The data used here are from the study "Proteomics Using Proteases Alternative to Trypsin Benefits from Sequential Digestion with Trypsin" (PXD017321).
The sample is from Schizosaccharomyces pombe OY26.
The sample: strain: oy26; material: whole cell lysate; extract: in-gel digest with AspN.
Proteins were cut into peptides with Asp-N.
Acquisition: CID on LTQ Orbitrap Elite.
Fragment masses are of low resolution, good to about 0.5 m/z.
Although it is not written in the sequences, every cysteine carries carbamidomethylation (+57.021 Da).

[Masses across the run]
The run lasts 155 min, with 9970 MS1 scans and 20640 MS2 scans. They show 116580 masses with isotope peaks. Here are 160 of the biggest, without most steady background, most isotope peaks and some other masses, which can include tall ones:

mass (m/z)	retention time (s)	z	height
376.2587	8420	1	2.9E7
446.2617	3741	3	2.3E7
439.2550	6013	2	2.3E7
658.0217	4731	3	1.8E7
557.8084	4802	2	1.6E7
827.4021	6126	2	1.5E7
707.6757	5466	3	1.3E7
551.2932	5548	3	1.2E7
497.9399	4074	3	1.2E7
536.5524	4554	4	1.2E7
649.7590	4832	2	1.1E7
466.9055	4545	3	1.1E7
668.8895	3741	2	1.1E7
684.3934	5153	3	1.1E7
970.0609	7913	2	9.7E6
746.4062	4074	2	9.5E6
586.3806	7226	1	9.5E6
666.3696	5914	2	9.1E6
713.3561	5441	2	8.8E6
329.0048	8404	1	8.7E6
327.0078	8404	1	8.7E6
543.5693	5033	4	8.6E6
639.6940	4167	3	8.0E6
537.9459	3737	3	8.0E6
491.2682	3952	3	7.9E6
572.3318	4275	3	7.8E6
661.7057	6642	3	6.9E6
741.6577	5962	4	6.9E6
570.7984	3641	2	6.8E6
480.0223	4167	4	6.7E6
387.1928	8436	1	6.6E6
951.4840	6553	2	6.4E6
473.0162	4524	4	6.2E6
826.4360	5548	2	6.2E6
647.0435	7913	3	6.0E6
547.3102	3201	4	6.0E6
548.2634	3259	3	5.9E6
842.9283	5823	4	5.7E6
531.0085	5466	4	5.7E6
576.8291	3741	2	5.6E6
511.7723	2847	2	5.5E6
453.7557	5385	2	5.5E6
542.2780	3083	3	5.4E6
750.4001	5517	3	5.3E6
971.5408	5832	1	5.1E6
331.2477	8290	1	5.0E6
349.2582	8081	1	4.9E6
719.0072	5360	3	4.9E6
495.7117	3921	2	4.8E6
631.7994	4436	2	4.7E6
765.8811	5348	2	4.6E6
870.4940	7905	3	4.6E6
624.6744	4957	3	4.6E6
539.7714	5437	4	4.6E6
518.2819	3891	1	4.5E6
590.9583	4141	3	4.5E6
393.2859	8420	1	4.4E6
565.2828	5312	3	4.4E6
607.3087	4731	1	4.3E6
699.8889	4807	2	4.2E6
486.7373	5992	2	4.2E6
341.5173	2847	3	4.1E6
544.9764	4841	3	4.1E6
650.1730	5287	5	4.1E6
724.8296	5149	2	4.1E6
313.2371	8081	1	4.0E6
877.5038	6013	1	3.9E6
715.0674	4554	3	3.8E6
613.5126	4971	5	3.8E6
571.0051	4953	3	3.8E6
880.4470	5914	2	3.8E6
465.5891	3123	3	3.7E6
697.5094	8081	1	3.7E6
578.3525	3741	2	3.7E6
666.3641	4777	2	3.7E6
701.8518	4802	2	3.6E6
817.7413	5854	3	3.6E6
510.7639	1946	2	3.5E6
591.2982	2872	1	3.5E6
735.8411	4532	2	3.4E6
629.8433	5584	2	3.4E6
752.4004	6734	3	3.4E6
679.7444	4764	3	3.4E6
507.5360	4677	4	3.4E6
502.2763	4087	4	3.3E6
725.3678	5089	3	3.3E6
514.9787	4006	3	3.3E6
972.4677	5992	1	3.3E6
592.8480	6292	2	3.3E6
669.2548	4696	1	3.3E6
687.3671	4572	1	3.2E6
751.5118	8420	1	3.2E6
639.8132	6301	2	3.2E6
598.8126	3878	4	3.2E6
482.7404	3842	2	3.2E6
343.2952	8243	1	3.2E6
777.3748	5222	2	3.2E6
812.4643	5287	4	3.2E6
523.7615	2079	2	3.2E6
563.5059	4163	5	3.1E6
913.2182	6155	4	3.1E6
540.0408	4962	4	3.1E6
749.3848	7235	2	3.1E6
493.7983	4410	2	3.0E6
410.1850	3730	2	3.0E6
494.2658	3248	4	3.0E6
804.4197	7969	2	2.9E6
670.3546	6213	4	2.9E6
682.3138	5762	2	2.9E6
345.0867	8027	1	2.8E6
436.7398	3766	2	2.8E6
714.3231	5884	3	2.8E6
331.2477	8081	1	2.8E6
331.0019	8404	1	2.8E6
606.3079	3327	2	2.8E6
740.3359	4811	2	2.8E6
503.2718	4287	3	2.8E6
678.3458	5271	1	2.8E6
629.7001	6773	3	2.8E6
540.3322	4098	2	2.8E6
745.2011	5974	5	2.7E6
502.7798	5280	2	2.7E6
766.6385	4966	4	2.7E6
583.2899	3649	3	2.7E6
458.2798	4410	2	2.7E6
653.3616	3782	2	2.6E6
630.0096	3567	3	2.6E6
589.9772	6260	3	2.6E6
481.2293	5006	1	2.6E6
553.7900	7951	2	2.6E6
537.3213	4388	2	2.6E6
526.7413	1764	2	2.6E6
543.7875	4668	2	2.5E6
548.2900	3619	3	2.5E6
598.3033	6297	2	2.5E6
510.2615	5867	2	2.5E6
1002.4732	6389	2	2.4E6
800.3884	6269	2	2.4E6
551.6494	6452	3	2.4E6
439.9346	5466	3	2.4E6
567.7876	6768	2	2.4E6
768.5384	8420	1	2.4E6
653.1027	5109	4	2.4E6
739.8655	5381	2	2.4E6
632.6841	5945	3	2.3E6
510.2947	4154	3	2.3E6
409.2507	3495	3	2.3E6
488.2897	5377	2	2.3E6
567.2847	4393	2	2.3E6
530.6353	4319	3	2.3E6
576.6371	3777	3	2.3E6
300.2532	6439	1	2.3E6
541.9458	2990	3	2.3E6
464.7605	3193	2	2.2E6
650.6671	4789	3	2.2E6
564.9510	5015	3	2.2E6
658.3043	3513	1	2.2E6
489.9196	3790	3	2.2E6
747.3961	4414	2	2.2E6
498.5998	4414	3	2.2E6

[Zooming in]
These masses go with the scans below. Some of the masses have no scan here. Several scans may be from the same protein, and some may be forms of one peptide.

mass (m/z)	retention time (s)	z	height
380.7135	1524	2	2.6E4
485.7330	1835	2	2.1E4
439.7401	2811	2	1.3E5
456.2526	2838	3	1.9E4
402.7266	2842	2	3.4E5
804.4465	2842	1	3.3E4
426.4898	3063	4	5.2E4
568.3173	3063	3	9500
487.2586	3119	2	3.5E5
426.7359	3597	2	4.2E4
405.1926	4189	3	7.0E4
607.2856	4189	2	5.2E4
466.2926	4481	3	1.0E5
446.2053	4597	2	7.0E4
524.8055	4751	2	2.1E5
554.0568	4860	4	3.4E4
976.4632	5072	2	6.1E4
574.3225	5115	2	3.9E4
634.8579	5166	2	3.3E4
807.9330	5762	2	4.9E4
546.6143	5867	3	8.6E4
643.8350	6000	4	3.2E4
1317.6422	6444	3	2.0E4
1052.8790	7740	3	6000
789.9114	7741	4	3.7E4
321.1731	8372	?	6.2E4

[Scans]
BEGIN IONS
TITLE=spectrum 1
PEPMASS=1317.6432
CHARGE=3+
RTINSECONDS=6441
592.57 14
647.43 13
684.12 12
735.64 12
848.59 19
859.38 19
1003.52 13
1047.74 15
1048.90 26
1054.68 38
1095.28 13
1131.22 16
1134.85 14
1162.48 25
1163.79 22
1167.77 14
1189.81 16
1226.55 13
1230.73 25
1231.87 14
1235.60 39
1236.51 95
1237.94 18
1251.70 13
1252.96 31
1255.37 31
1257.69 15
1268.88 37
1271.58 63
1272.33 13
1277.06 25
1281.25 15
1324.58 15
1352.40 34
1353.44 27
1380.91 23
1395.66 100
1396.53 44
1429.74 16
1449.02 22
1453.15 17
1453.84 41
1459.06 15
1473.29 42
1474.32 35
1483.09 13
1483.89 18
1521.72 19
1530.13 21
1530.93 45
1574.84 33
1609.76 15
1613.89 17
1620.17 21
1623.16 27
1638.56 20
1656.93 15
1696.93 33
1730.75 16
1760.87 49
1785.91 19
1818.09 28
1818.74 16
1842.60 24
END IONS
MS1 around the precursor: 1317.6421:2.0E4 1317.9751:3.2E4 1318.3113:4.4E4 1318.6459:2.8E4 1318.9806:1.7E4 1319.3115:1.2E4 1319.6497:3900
ID: DLYTKAIEIDPTSPVYYSNRAAAYNQLGQFENAVE, favoured, 70%
Assignments: 1395.66 (y25++); 1473.29 (b26++); 1235.60 (b22++ or b33+++); 1268.88 (b34+++); 1352.40 (b24++); 1252.96 (y22++); 1162.48 (b10); 1530.13 (b27++); 1453.15 (y26++); 1131.22 (b30+++); 1429.74 (b13-H2O); 1656.93 (y30-H2O++); 1047.74 (b9)

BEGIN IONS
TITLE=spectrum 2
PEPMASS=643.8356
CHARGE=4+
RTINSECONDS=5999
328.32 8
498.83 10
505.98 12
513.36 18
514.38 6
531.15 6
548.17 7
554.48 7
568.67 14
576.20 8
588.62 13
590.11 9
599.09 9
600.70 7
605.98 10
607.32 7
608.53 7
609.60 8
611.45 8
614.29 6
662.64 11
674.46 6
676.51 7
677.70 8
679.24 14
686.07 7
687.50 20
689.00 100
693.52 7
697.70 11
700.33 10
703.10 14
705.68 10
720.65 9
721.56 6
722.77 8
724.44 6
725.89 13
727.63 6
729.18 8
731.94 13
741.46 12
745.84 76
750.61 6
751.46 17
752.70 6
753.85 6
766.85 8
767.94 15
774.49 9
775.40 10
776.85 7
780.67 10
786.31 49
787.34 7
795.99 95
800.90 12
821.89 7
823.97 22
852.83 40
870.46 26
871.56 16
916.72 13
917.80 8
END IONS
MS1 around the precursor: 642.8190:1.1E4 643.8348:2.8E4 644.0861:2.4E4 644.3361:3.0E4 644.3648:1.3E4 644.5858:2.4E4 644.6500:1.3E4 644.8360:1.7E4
ID: DGKIVPMEITISLLETKMKECH, probable, 90%
Assignments: 870.46 (b8); 513.36 (b5); 871.56 (b8 isotope); 568.67 (y14+++); 916.72 (y15++); 741.46 (b7); 720.65 (y18+++); 724.44 (b7-NH3); 514.38 (b5 isotope)

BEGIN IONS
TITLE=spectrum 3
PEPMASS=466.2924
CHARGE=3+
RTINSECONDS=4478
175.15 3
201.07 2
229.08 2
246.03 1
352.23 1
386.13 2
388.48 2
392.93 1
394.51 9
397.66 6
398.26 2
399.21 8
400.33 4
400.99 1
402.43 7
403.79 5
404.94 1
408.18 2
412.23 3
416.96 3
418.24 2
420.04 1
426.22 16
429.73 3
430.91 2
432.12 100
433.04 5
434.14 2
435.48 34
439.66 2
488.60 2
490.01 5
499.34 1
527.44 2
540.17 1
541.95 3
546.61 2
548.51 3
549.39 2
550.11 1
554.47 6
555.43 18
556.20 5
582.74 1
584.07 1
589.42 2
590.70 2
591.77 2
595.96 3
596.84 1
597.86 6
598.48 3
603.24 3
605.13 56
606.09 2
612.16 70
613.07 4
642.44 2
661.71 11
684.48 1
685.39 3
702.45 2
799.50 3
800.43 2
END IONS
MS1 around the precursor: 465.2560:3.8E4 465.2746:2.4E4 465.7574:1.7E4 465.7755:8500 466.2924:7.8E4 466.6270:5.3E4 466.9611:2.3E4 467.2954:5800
ID: (+42.01)-ATELRRKLVIVG, secure, 99%
Assignments: 612.16 (b10++); 555.43 (b9++); 661.71 (b11++); 175.15 (y2)

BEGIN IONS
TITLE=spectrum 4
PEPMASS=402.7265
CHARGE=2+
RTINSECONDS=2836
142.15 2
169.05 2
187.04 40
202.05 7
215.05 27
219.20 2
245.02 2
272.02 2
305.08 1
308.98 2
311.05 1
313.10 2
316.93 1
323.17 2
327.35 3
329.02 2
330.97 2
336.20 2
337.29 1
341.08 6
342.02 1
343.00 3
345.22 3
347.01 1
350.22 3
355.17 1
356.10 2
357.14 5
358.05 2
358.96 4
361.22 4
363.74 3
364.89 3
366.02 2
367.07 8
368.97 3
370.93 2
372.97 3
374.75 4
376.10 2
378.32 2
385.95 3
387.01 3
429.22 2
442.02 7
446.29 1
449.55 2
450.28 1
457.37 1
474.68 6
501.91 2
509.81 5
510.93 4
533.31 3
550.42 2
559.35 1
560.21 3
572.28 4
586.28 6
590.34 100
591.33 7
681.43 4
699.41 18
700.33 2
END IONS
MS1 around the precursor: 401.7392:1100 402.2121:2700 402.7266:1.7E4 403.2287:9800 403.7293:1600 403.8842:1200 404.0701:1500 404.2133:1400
ID: DVGSKVIS, secure, 99%
Assignments: 590.34 (y6); 187.04 (a2); 215.05 (b2); 699.41 (b7); 591.33 (y6 isotope); 341.08 (b4-H2O); 586.28 (b6); 681.43 (b7-H2O); 572.28 (y6-H2O); 533.31 (y5); 345.22 (y7++); 700.33 (b7 isotope); 219.20 (y2)

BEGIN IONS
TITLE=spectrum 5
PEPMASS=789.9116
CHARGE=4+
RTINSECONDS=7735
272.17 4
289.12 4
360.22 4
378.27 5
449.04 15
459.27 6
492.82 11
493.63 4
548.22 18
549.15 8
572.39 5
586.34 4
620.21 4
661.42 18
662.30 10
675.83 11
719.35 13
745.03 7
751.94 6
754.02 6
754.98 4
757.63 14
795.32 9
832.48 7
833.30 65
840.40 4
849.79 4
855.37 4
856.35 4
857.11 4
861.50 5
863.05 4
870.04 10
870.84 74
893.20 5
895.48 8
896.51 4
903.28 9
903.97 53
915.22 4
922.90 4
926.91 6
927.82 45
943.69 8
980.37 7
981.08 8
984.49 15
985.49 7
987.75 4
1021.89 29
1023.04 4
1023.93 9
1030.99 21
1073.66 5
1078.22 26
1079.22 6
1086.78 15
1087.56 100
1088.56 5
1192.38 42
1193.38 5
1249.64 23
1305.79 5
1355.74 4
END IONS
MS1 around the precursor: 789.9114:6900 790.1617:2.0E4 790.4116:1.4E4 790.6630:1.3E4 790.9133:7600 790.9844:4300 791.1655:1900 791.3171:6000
ID: DNVQEKWISEVLHFCSSLPILLVACKA, secure, 99%
Assignments: 870.84 (b22+++); 903.97 (b23+++); 1192.38 (b20++); 1021.89 (b17-NH3++ or b17-H2O++); 1078.22 (b18-H2O++); 661.42 (y6); 548.22 (y5); 449.04 (y4); 1086.78 (b18++); 984.49 (y9); 757.63 (b19+++); 492.82 (y9++); 662.30 (y6 isotope); 795.32 (b20+++); 549.15 (y5 isotope); 985.49 (y9 isotope); 378.27 (y3); 915.22 (y16++); 586.34 (b5)

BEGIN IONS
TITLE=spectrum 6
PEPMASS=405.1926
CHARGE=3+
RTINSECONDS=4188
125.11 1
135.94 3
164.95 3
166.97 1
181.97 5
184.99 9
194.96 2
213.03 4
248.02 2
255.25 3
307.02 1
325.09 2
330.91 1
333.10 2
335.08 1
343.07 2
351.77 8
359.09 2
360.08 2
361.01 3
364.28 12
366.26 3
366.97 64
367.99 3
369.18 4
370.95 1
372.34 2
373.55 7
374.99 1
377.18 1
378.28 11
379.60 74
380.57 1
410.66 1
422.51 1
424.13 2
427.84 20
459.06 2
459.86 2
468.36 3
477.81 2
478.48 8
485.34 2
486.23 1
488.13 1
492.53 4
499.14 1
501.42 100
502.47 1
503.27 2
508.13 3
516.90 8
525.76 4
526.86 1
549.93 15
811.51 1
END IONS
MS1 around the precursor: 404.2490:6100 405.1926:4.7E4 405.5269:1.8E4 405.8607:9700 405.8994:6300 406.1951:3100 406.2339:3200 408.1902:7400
ID: DPFSRKDWY, secure, 99%
Assignments: 501.42 (y7++); 366.97 (y8+++); 427.84 (y6++); 549.93 (y8++); 184.99 (a2); 516.90 (b8++); 181.97 (y1); 213.03 (b2); 135.94 (imm(Y)); 366.26 (b6++)

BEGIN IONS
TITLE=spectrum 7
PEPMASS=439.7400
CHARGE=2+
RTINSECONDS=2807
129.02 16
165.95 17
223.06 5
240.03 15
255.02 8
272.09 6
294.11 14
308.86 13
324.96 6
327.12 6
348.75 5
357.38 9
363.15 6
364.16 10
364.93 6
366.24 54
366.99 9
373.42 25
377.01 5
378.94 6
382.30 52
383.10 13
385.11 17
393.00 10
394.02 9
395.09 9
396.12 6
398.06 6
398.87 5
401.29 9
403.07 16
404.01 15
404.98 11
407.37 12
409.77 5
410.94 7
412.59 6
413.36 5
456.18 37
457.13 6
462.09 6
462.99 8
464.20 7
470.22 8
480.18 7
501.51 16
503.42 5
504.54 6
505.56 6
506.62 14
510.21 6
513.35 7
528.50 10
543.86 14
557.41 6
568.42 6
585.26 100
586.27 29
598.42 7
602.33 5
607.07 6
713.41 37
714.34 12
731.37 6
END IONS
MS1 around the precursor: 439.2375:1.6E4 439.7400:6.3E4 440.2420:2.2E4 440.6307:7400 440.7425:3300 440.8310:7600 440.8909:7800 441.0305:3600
ID: DRLAEKF, secure, 99%
Assignments: 585.26 (b5); 382.30 (y6++); 713.41 (b6); 456.18 (b4); 586.27 (b5 isotope); 385.11 (b3); 165.95 (y1); 294.11 (y2); 714.34 (b6 isotope); 255.02 (b2-NH3); 457.13 (b4 isotope); 272.09 (b2)

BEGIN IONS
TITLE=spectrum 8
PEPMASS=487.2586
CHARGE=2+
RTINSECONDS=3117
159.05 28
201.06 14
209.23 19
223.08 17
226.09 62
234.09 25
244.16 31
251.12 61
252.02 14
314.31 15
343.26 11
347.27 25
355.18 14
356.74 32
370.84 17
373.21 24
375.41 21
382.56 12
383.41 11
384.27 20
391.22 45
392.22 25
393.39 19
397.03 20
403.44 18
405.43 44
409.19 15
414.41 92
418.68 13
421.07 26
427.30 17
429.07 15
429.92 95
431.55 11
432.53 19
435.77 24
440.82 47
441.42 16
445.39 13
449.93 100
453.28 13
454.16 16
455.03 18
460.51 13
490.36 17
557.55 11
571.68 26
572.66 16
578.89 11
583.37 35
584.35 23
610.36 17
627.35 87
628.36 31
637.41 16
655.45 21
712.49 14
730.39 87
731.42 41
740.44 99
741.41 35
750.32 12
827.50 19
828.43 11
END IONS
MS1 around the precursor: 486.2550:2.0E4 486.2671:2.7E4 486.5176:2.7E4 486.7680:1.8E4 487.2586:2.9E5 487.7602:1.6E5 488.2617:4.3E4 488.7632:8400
ID: DKFVHISAG, secure, 99%
Assignments: 449.93 (b8++); 740.44 (b6); 429.92 (y8++); 414.41 (b7++); 730.39 (y7); 627.35 (b5); 226.09 (b2-H2O); 391.22 (b3); 731.42 (y7 isotope); 583.37 (y6); 741.41 (b6 isotope); 244.16 (b2); 628.36 (b5 isotope); 347.27 (y4); 234.09 (y3); 373.21 (b3-H2O); 827.50 (b7); 610.36 (b5-NH3); 490.36 (b4); 828.43 (b7 isotope)

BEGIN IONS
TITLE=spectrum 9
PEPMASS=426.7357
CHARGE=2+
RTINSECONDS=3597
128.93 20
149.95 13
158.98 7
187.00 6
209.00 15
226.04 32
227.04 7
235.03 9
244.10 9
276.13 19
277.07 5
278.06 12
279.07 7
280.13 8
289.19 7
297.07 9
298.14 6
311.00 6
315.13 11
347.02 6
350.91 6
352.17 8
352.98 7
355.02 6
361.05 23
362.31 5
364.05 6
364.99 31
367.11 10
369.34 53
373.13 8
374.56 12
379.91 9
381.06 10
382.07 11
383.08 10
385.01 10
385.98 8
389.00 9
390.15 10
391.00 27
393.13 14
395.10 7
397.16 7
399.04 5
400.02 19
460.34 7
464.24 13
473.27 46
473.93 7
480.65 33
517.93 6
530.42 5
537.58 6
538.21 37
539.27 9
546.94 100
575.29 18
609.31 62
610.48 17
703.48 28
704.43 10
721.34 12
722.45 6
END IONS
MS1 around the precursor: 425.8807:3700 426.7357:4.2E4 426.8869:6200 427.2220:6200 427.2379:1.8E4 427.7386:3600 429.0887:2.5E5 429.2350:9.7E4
ID: DKALFKM, secure, 99%
Assignments: 609.31 (y5); 369.34 (y6++); 538.21 (y4); 226.04 (b2-H2O); 703.48 (b6); 575.29 (b5); 610.48 (y5 isotope); 149.95 (y1); 278.06 (y2); 315.13 (b3); 704.43 (b6 isotope); 244.10 (b2); 539.27 (y4 isotope); 297.07 (b3-H2O)

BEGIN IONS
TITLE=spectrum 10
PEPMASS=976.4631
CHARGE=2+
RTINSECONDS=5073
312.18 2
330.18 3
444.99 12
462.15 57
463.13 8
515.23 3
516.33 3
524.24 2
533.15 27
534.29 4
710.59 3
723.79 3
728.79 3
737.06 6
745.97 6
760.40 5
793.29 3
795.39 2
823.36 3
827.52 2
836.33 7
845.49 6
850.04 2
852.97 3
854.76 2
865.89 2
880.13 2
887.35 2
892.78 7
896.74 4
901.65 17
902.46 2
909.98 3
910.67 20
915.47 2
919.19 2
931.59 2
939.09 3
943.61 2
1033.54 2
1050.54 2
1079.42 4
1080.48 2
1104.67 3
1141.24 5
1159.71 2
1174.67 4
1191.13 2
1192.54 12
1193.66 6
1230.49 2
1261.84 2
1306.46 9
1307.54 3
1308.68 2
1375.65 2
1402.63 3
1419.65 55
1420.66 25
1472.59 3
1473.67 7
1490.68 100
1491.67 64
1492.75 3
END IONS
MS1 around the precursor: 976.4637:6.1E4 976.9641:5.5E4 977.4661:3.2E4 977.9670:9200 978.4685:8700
ID: DDGVHPTAGQTLNIAPTMN, secure, 99%
Assignments: 1490.68 (b15); 1491.67 (b15 isotope); 462.15 (y4); 1419.65 (b14); 533.15 (y5); 1420.66 (b14 isotope); 910.67 (b18++); 901.65 (b18-H2O++); 444.99 (y4-NH3); 1192.54 (b12); 1306.46 (b13); 463.13 (y4 isotope); 1473.67 (b15-NH3); 1193.66 (b12 isotope); 760.40 (y7); 534.29 (y5 isotope); 1079.42 (b11); 793.29 (b8); 515.23 (y5-H2O); 1307.54 (b13 isotope); 1472.59 (b15-H2O); 1402.63 (b14-NH3); 524.24 (b5); 1230.49 (y12); 1080.48 (b11 isotope)

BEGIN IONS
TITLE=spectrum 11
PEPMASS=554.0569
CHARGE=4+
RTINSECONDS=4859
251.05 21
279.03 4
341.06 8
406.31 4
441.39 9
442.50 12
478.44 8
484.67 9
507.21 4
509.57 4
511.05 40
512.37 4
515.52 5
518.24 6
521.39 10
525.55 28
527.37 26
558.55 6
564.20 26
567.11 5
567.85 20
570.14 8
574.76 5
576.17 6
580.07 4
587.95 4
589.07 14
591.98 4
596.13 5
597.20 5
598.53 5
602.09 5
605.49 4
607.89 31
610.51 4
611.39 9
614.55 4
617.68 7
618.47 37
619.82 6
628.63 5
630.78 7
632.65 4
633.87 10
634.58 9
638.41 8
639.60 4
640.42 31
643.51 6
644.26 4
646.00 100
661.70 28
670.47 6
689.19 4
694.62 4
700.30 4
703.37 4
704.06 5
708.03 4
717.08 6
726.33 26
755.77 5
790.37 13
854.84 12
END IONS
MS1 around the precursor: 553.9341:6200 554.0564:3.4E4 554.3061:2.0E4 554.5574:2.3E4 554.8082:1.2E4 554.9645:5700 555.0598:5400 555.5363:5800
ID: no peptide assigned

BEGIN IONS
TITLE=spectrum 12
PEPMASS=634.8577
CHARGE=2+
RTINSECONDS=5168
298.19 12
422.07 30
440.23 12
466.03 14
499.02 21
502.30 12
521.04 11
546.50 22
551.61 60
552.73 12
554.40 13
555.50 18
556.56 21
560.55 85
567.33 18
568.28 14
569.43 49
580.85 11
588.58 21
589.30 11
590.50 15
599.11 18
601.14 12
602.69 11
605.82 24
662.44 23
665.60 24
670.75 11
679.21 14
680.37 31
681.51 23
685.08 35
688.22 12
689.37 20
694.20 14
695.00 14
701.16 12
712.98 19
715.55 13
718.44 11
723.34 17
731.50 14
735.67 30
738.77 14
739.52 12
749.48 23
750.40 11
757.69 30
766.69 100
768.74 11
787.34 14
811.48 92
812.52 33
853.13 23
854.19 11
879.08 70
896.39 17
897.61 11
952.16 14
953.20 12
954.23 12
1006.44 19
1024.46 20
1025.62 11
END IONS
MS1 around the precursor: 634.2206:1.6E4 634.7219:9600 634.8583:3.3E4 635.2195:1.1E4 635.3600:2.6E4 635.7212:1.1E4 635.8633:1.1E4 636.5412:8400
ID: DQQPDRRKII, favoured, 80%
Assignments: 569.43 (b9++); 1024.46 (b8); 1006.44 (b8-H2O); 896.39 (b7); 723.34 (b6-NH3)

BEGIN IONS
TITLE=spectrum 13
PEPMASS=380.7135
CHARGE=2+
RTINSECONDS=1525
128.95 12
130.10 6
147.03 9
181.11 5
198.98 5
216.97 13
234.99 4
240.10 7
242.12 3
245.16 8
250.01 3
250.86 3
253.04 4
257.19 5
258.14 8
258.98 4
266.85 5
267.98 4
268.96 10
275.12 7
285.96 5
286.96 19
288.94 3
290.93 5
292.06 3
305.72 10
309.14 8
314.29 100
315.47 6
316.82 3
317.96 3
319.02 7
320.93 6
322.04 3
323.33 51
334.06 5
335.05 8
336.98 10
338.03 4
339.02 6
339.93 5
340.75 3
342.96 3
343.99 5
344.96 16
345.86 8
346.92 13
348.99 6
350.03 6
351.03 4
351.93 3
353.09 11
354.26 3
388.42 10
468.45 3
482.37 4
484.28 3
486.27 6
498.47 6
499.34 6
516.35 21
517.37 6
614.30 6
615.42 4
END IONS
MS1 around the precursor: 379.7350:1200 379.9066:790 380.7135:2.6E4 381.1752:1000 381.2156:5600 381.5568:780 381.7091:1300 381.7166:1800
ID: AVDSLKQ, uncertain, 45% / DTKAVVQ, outside chance, 10%
More than one peptide fits the precursor and some of the fragments.
Assignments under the best match: 128.95 (y1-H2O); 147.03 (y1); 258.14 (a3 or y2-NH3); 275.12 (y2); 486.27 (b5); 614.30 (b6)

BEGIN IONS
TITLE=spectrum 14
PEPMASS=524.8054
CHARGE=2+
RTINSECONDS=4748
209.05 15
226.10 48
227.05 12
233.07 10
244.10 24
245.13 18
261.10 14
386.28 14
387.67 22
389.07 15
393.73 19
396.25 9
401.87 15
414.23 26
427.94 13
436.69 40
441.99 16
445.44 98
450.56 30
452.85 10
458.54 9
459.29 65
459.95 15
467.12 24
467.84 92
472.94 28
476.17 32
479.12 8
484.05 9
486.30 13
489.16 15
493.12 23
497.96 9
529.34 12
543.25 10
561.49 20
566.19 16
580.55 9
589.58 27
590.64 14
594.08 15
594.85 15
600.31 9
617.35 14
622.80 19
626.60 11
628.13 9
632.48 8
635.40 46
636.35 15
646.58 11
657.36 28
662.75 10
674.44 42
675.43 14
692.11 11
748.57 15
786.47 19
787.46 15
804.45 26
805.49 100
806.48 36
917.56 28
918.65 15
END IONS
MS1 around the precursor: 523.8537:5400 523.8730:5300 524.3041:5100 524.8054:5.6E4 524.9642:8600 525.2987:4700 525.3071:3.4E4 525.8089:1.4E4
ID: DKGIDKFLI, secure, 99%
Assignments: 805.49 (y7); 459.29 (b8++); 226.10 (b2-H2O); 635.40 (y5); 806.48 (y7 isotope); 657.36 (b6); 917.56 (b8); 804.45 (b7); 414.23 (b4); 244.10 (b2); 786.47 (b7-H2O); 748.57 (y6); 636.35 (y5 isotope); 918.65 (b8 isotope); 617.35 (y5-H2O); 529.34 (b5); 396.25 (b4-H2O)

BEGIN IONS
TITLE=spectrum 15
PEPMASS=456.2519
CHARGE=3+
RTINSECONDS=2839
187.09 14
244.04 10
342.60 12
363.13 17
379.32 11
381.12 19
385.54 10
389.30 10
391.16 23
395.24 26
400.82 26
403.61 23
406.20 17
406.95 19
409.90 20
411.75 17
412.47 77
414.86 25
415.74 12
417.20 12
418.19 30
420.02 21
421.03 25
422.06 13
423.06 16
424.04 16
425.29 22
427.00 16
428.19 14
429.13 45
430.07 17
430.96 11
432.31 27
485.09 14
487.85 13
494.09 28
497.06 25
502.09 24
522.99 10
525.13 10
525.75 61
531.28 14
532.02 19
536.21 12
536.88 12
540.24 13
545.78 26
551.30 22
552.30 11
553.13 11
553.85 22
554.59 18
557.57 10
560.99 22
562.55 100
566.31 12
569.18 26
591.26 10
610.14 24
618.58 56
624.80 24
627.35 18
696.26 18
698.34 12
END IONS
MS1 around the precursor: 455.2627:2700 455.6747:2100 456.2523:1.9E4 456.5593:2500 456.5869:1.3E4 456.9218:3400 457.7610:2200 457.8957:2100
ID: DQHIRLKSQEL, probable, 85%
Assignments: 562.55 (y9++); 618.58 (b10++); 418.19 (y10+++); 494.09 (y8++ or b4); 381.12 (b3); 389.30 (y3); 244.04 (b2)

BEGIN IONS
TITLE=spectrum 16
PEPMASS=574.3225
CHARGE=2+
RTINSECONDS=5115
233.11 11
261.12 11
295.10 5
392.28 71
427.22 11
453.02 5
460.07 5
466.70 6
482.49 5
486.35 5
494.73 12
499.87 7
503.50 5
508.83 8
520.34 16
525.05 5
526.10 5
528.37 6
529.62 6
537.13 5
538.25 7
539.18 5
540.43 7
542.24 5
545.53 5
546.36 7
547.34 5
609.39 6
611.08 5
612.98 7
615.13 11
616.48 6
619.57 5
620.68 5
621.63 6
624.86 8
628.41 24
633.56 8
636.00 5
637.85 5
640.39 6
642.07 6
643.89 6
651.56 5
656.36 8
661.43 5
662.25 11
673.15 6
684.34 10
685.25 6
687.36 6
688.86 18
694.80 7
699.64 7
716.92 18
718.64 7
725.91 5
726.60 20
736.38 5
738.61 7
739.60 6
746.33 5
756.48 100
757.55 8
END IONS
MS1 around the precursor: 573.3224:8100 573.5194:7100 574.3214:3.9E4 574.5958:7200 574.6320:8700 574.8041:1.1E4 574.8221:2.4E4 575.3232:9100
ID: DTVKALQPYL, secure, 99%
Assignments: 756.48 (b7); 392.28 (y3); 628.41 (b6); 520.34 (y4); 427.22 (b4-NH3); 633.56 (y5); 757.55 (b7 isotope)

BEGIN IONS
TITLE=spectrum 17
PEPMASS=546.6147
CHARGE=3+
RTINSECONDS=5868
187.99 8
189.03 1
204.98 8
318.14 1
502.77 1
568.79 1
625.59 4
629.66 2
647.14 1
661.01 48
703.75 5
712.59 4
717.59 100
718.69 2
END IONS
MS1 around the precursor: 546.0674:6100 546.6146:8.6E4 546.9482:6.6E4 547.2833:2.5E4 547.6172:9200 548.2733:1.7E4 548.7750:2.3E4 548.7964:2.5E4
ID: DVEVDGRHVELALW, probable, 90%
Assignments: 717.59 (b13++); 661.01 (b12++); 204.98 (y1); 712.59 (y12++); 625.59 (b11++); 318.14 (y2)

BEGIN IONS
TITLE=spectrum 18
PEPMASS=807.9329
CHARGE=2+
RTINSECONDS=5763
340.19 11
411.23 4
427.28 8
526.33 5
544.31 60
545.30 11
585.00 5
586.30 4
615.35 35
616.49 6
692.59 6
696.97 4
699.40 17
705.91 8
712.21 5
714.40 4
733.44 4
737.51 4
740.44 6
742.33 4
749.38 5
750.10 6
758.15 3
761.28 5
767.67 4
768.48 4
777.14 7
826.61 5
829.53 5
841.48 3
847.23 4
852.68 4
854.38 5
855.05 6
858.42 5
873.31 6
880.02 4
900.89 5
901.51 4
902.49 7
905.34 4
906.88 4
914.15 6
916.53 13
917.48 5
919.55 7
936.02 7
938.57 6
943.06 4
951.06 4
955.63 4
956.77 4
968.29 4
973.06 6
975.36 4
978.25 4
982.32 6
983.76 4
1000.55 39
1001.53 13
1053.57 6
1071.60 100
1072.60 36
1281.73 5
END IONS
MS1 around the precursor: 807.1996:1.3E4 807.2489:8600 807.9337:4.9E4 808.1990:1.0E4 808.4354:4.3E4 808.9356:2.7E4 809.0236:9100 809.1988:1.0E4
ID: DVGSKVISDVAPLESV, secure, 99%
Assignments: 1071.60 (b11); 544.31 (y5); 1000.55 (b10); 1072.60 (b11 isotope); 615.35 (y6); 699.40 (b7); 1001.53 (b10 isotope); 916.53 (y9); 545.30 (y5 isotope); 705.91 (b14++); 616.49 (y6 isotope); 1053.57 (b11-H2O); 917.48 (y9 isotope); 1281.73 (b13); 829.53 (y8); 526.33 (y5-H2O); 768.48 (b8-H2O); 586.30 (b6); 901.51 (b9); 714.40 (y7)

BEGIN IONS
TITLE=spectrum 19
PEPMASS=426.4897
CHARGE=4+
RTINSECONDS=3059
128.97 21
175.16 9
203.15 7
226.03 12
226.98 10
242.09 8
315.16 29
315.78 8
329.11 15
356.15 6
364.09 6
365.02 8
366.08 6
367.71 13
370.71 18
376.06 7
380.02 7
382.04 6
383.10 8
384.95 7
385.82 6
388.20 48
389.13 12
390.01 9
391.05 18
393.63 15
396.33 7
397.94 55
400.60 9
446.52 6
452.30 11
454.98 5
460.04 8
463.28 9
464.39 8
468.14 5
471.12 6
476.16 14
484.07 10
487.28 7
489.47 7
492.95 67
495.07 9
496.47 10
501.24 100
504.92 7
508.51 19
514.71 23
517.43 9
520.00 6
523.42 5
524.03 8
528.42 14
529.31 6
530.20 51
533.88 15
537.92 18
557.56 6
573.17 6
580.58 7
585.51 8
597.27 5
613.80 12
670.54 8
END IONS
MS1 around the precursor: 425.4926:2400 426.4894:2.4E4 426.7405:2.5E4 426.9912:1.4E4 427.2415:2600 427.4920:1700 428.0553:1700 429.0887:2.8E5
ID: DSFKIKPEEIKPKSG, secure, 99%
Assignments: 501.24 (y13+++); 492.95 (y9++); 530.20 (y14+++); 388.20 (y4); 537.92 (b9++); 329.11 (y9+++); 613.80 (y11++); 389.13 (y4 isotope); 175.16 (a2); 585.51 (b10-H2O++); 203.15 (b2)

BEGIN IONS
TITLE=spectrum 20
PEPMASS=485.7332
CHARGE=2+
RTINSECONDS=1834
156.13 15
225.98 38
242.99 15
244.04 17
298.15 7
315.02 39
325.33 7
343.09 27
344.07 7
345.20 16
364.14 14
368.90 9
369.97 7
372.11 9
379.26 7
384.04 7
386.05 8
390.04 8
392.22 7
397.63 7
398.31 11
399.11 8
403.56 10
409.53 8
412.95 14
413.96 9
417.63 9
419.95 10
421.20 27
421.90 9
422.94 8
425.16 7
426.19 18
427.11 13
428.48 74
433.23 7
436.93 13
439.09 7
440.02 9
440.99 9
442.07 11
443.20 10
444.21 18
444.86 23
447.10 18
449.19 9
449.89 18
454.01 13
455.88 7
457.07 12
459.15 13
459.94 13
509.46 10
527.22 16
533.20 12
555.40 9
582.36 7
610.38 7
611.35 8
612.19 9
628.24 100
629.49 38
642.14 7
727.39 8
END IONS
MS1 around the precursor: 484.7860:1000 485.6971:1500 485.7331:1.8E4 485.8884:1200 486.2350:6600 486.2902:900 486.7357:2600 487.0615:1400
ID: (+42.01)-SNVTENKH, secure, 99%
Assignments: 628.24 (y5); 315.02 (a3 or y5++); 225.98 (b2-H2O); 343.09 (b3); 421.20 (y7++); 426.19 (b4-H2O); 444.21 (b4); 244.04 (b2); 527.22 (y4); 156.13 (y1); 364.14 (y6++); 398.31 (y3); 727.39 (y6); 610.38 (y5-H2O)

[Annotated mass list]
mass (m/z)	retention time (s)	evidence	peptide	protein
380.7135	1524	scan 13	AVDSLKQ (only a guess)	-
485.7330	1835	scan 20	(+42.01)-SNVTENKH	ssr1
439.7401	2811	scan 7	DRLAEKF	SPCC1795.05c
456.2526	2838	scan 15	DQHIRLKSQEL	ssr1
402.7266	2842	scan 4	DVGSKVIS	rps101
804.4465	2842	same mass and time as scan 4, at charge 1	DVGSKVIS	rps101
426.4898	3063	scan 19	DSFKIKPEEIKPKSG	sgt2
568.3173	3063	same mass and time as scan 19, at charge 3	DSFKIKPEEIKPKSG	sgt2
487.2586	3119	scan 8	DKFVHISAG	SPCC1795.05c
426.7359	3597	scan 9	DKALFKM	ssr1
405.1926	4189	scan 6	DPFSRKDWY	rps101
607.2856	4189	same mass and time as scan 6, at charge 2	DPFSRKDWY	rps101
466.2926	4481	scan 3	(+42.01)-ATELRRKLVIVG	rho1
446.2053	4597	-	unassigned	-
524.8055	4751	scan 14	DKGIDKFLI	SPCC1795.05c
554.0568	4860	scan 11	unassigned	-
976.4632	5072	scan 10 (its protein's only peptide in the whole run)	DDGVHPTAGQTLNIAPTMN	ypt3 (rests on one peptide)
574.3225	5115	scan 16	DTVKALQPYL	SPCC1795.05c
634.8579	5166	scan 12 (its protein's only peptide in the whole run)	DQQPDRRKII (uncertain)	spn4, if the peptide is right (rests on one peptide)
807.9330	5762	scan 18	DVGSKVISDVAPLESV	rps101
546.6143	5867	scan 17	DVEVDGRHVELALW	rho1
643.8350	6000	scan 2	DGKIVPMEITISLLETKMKECH	SPCC1795.05c
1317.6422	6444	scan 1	DLYTKAIEIDPTSPVYYSNRAAAYNQLGQFENAVE (uncertain)	sgt2, if the peptide is right
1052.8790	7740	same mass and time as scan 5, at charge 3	DNVQEKWISEVLHFCSSLPILLVACKA	rho1
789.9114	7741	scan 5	DNVQEKWISEVLHFCSSLPILLVACKA	rho1
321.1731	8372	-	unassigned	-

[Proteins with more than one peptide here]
- Scans 2, 7, 8, 14 and 16: 5 peptides of Uridylate kinase (SPCC1795.05c, O59771). These scans cover residues 20-35, 59-89 and 182-191 of its 191 residues.
- Scans 3, 5 and 17: 3 peptides of GTP-binding protein rho1 (rho1, Q09914). These scans cover residues 2-13, 46-59 and 94-120 of its 202 residues.
- Scans 4, 6 and 18: 3 peptides of Small ribosomal subunit protein eS1A (rps101, Q09781). These scans cover residues 22-30 and 237-252 of its 252 residues.
- Scans 9, 15 and 20: 3 peptides of SWI/SNF and RSC complexes subunit ssr1 (ssr1, O13788). These scans cover residues 2-9, 338-344 and 459-469 of its 527 residues.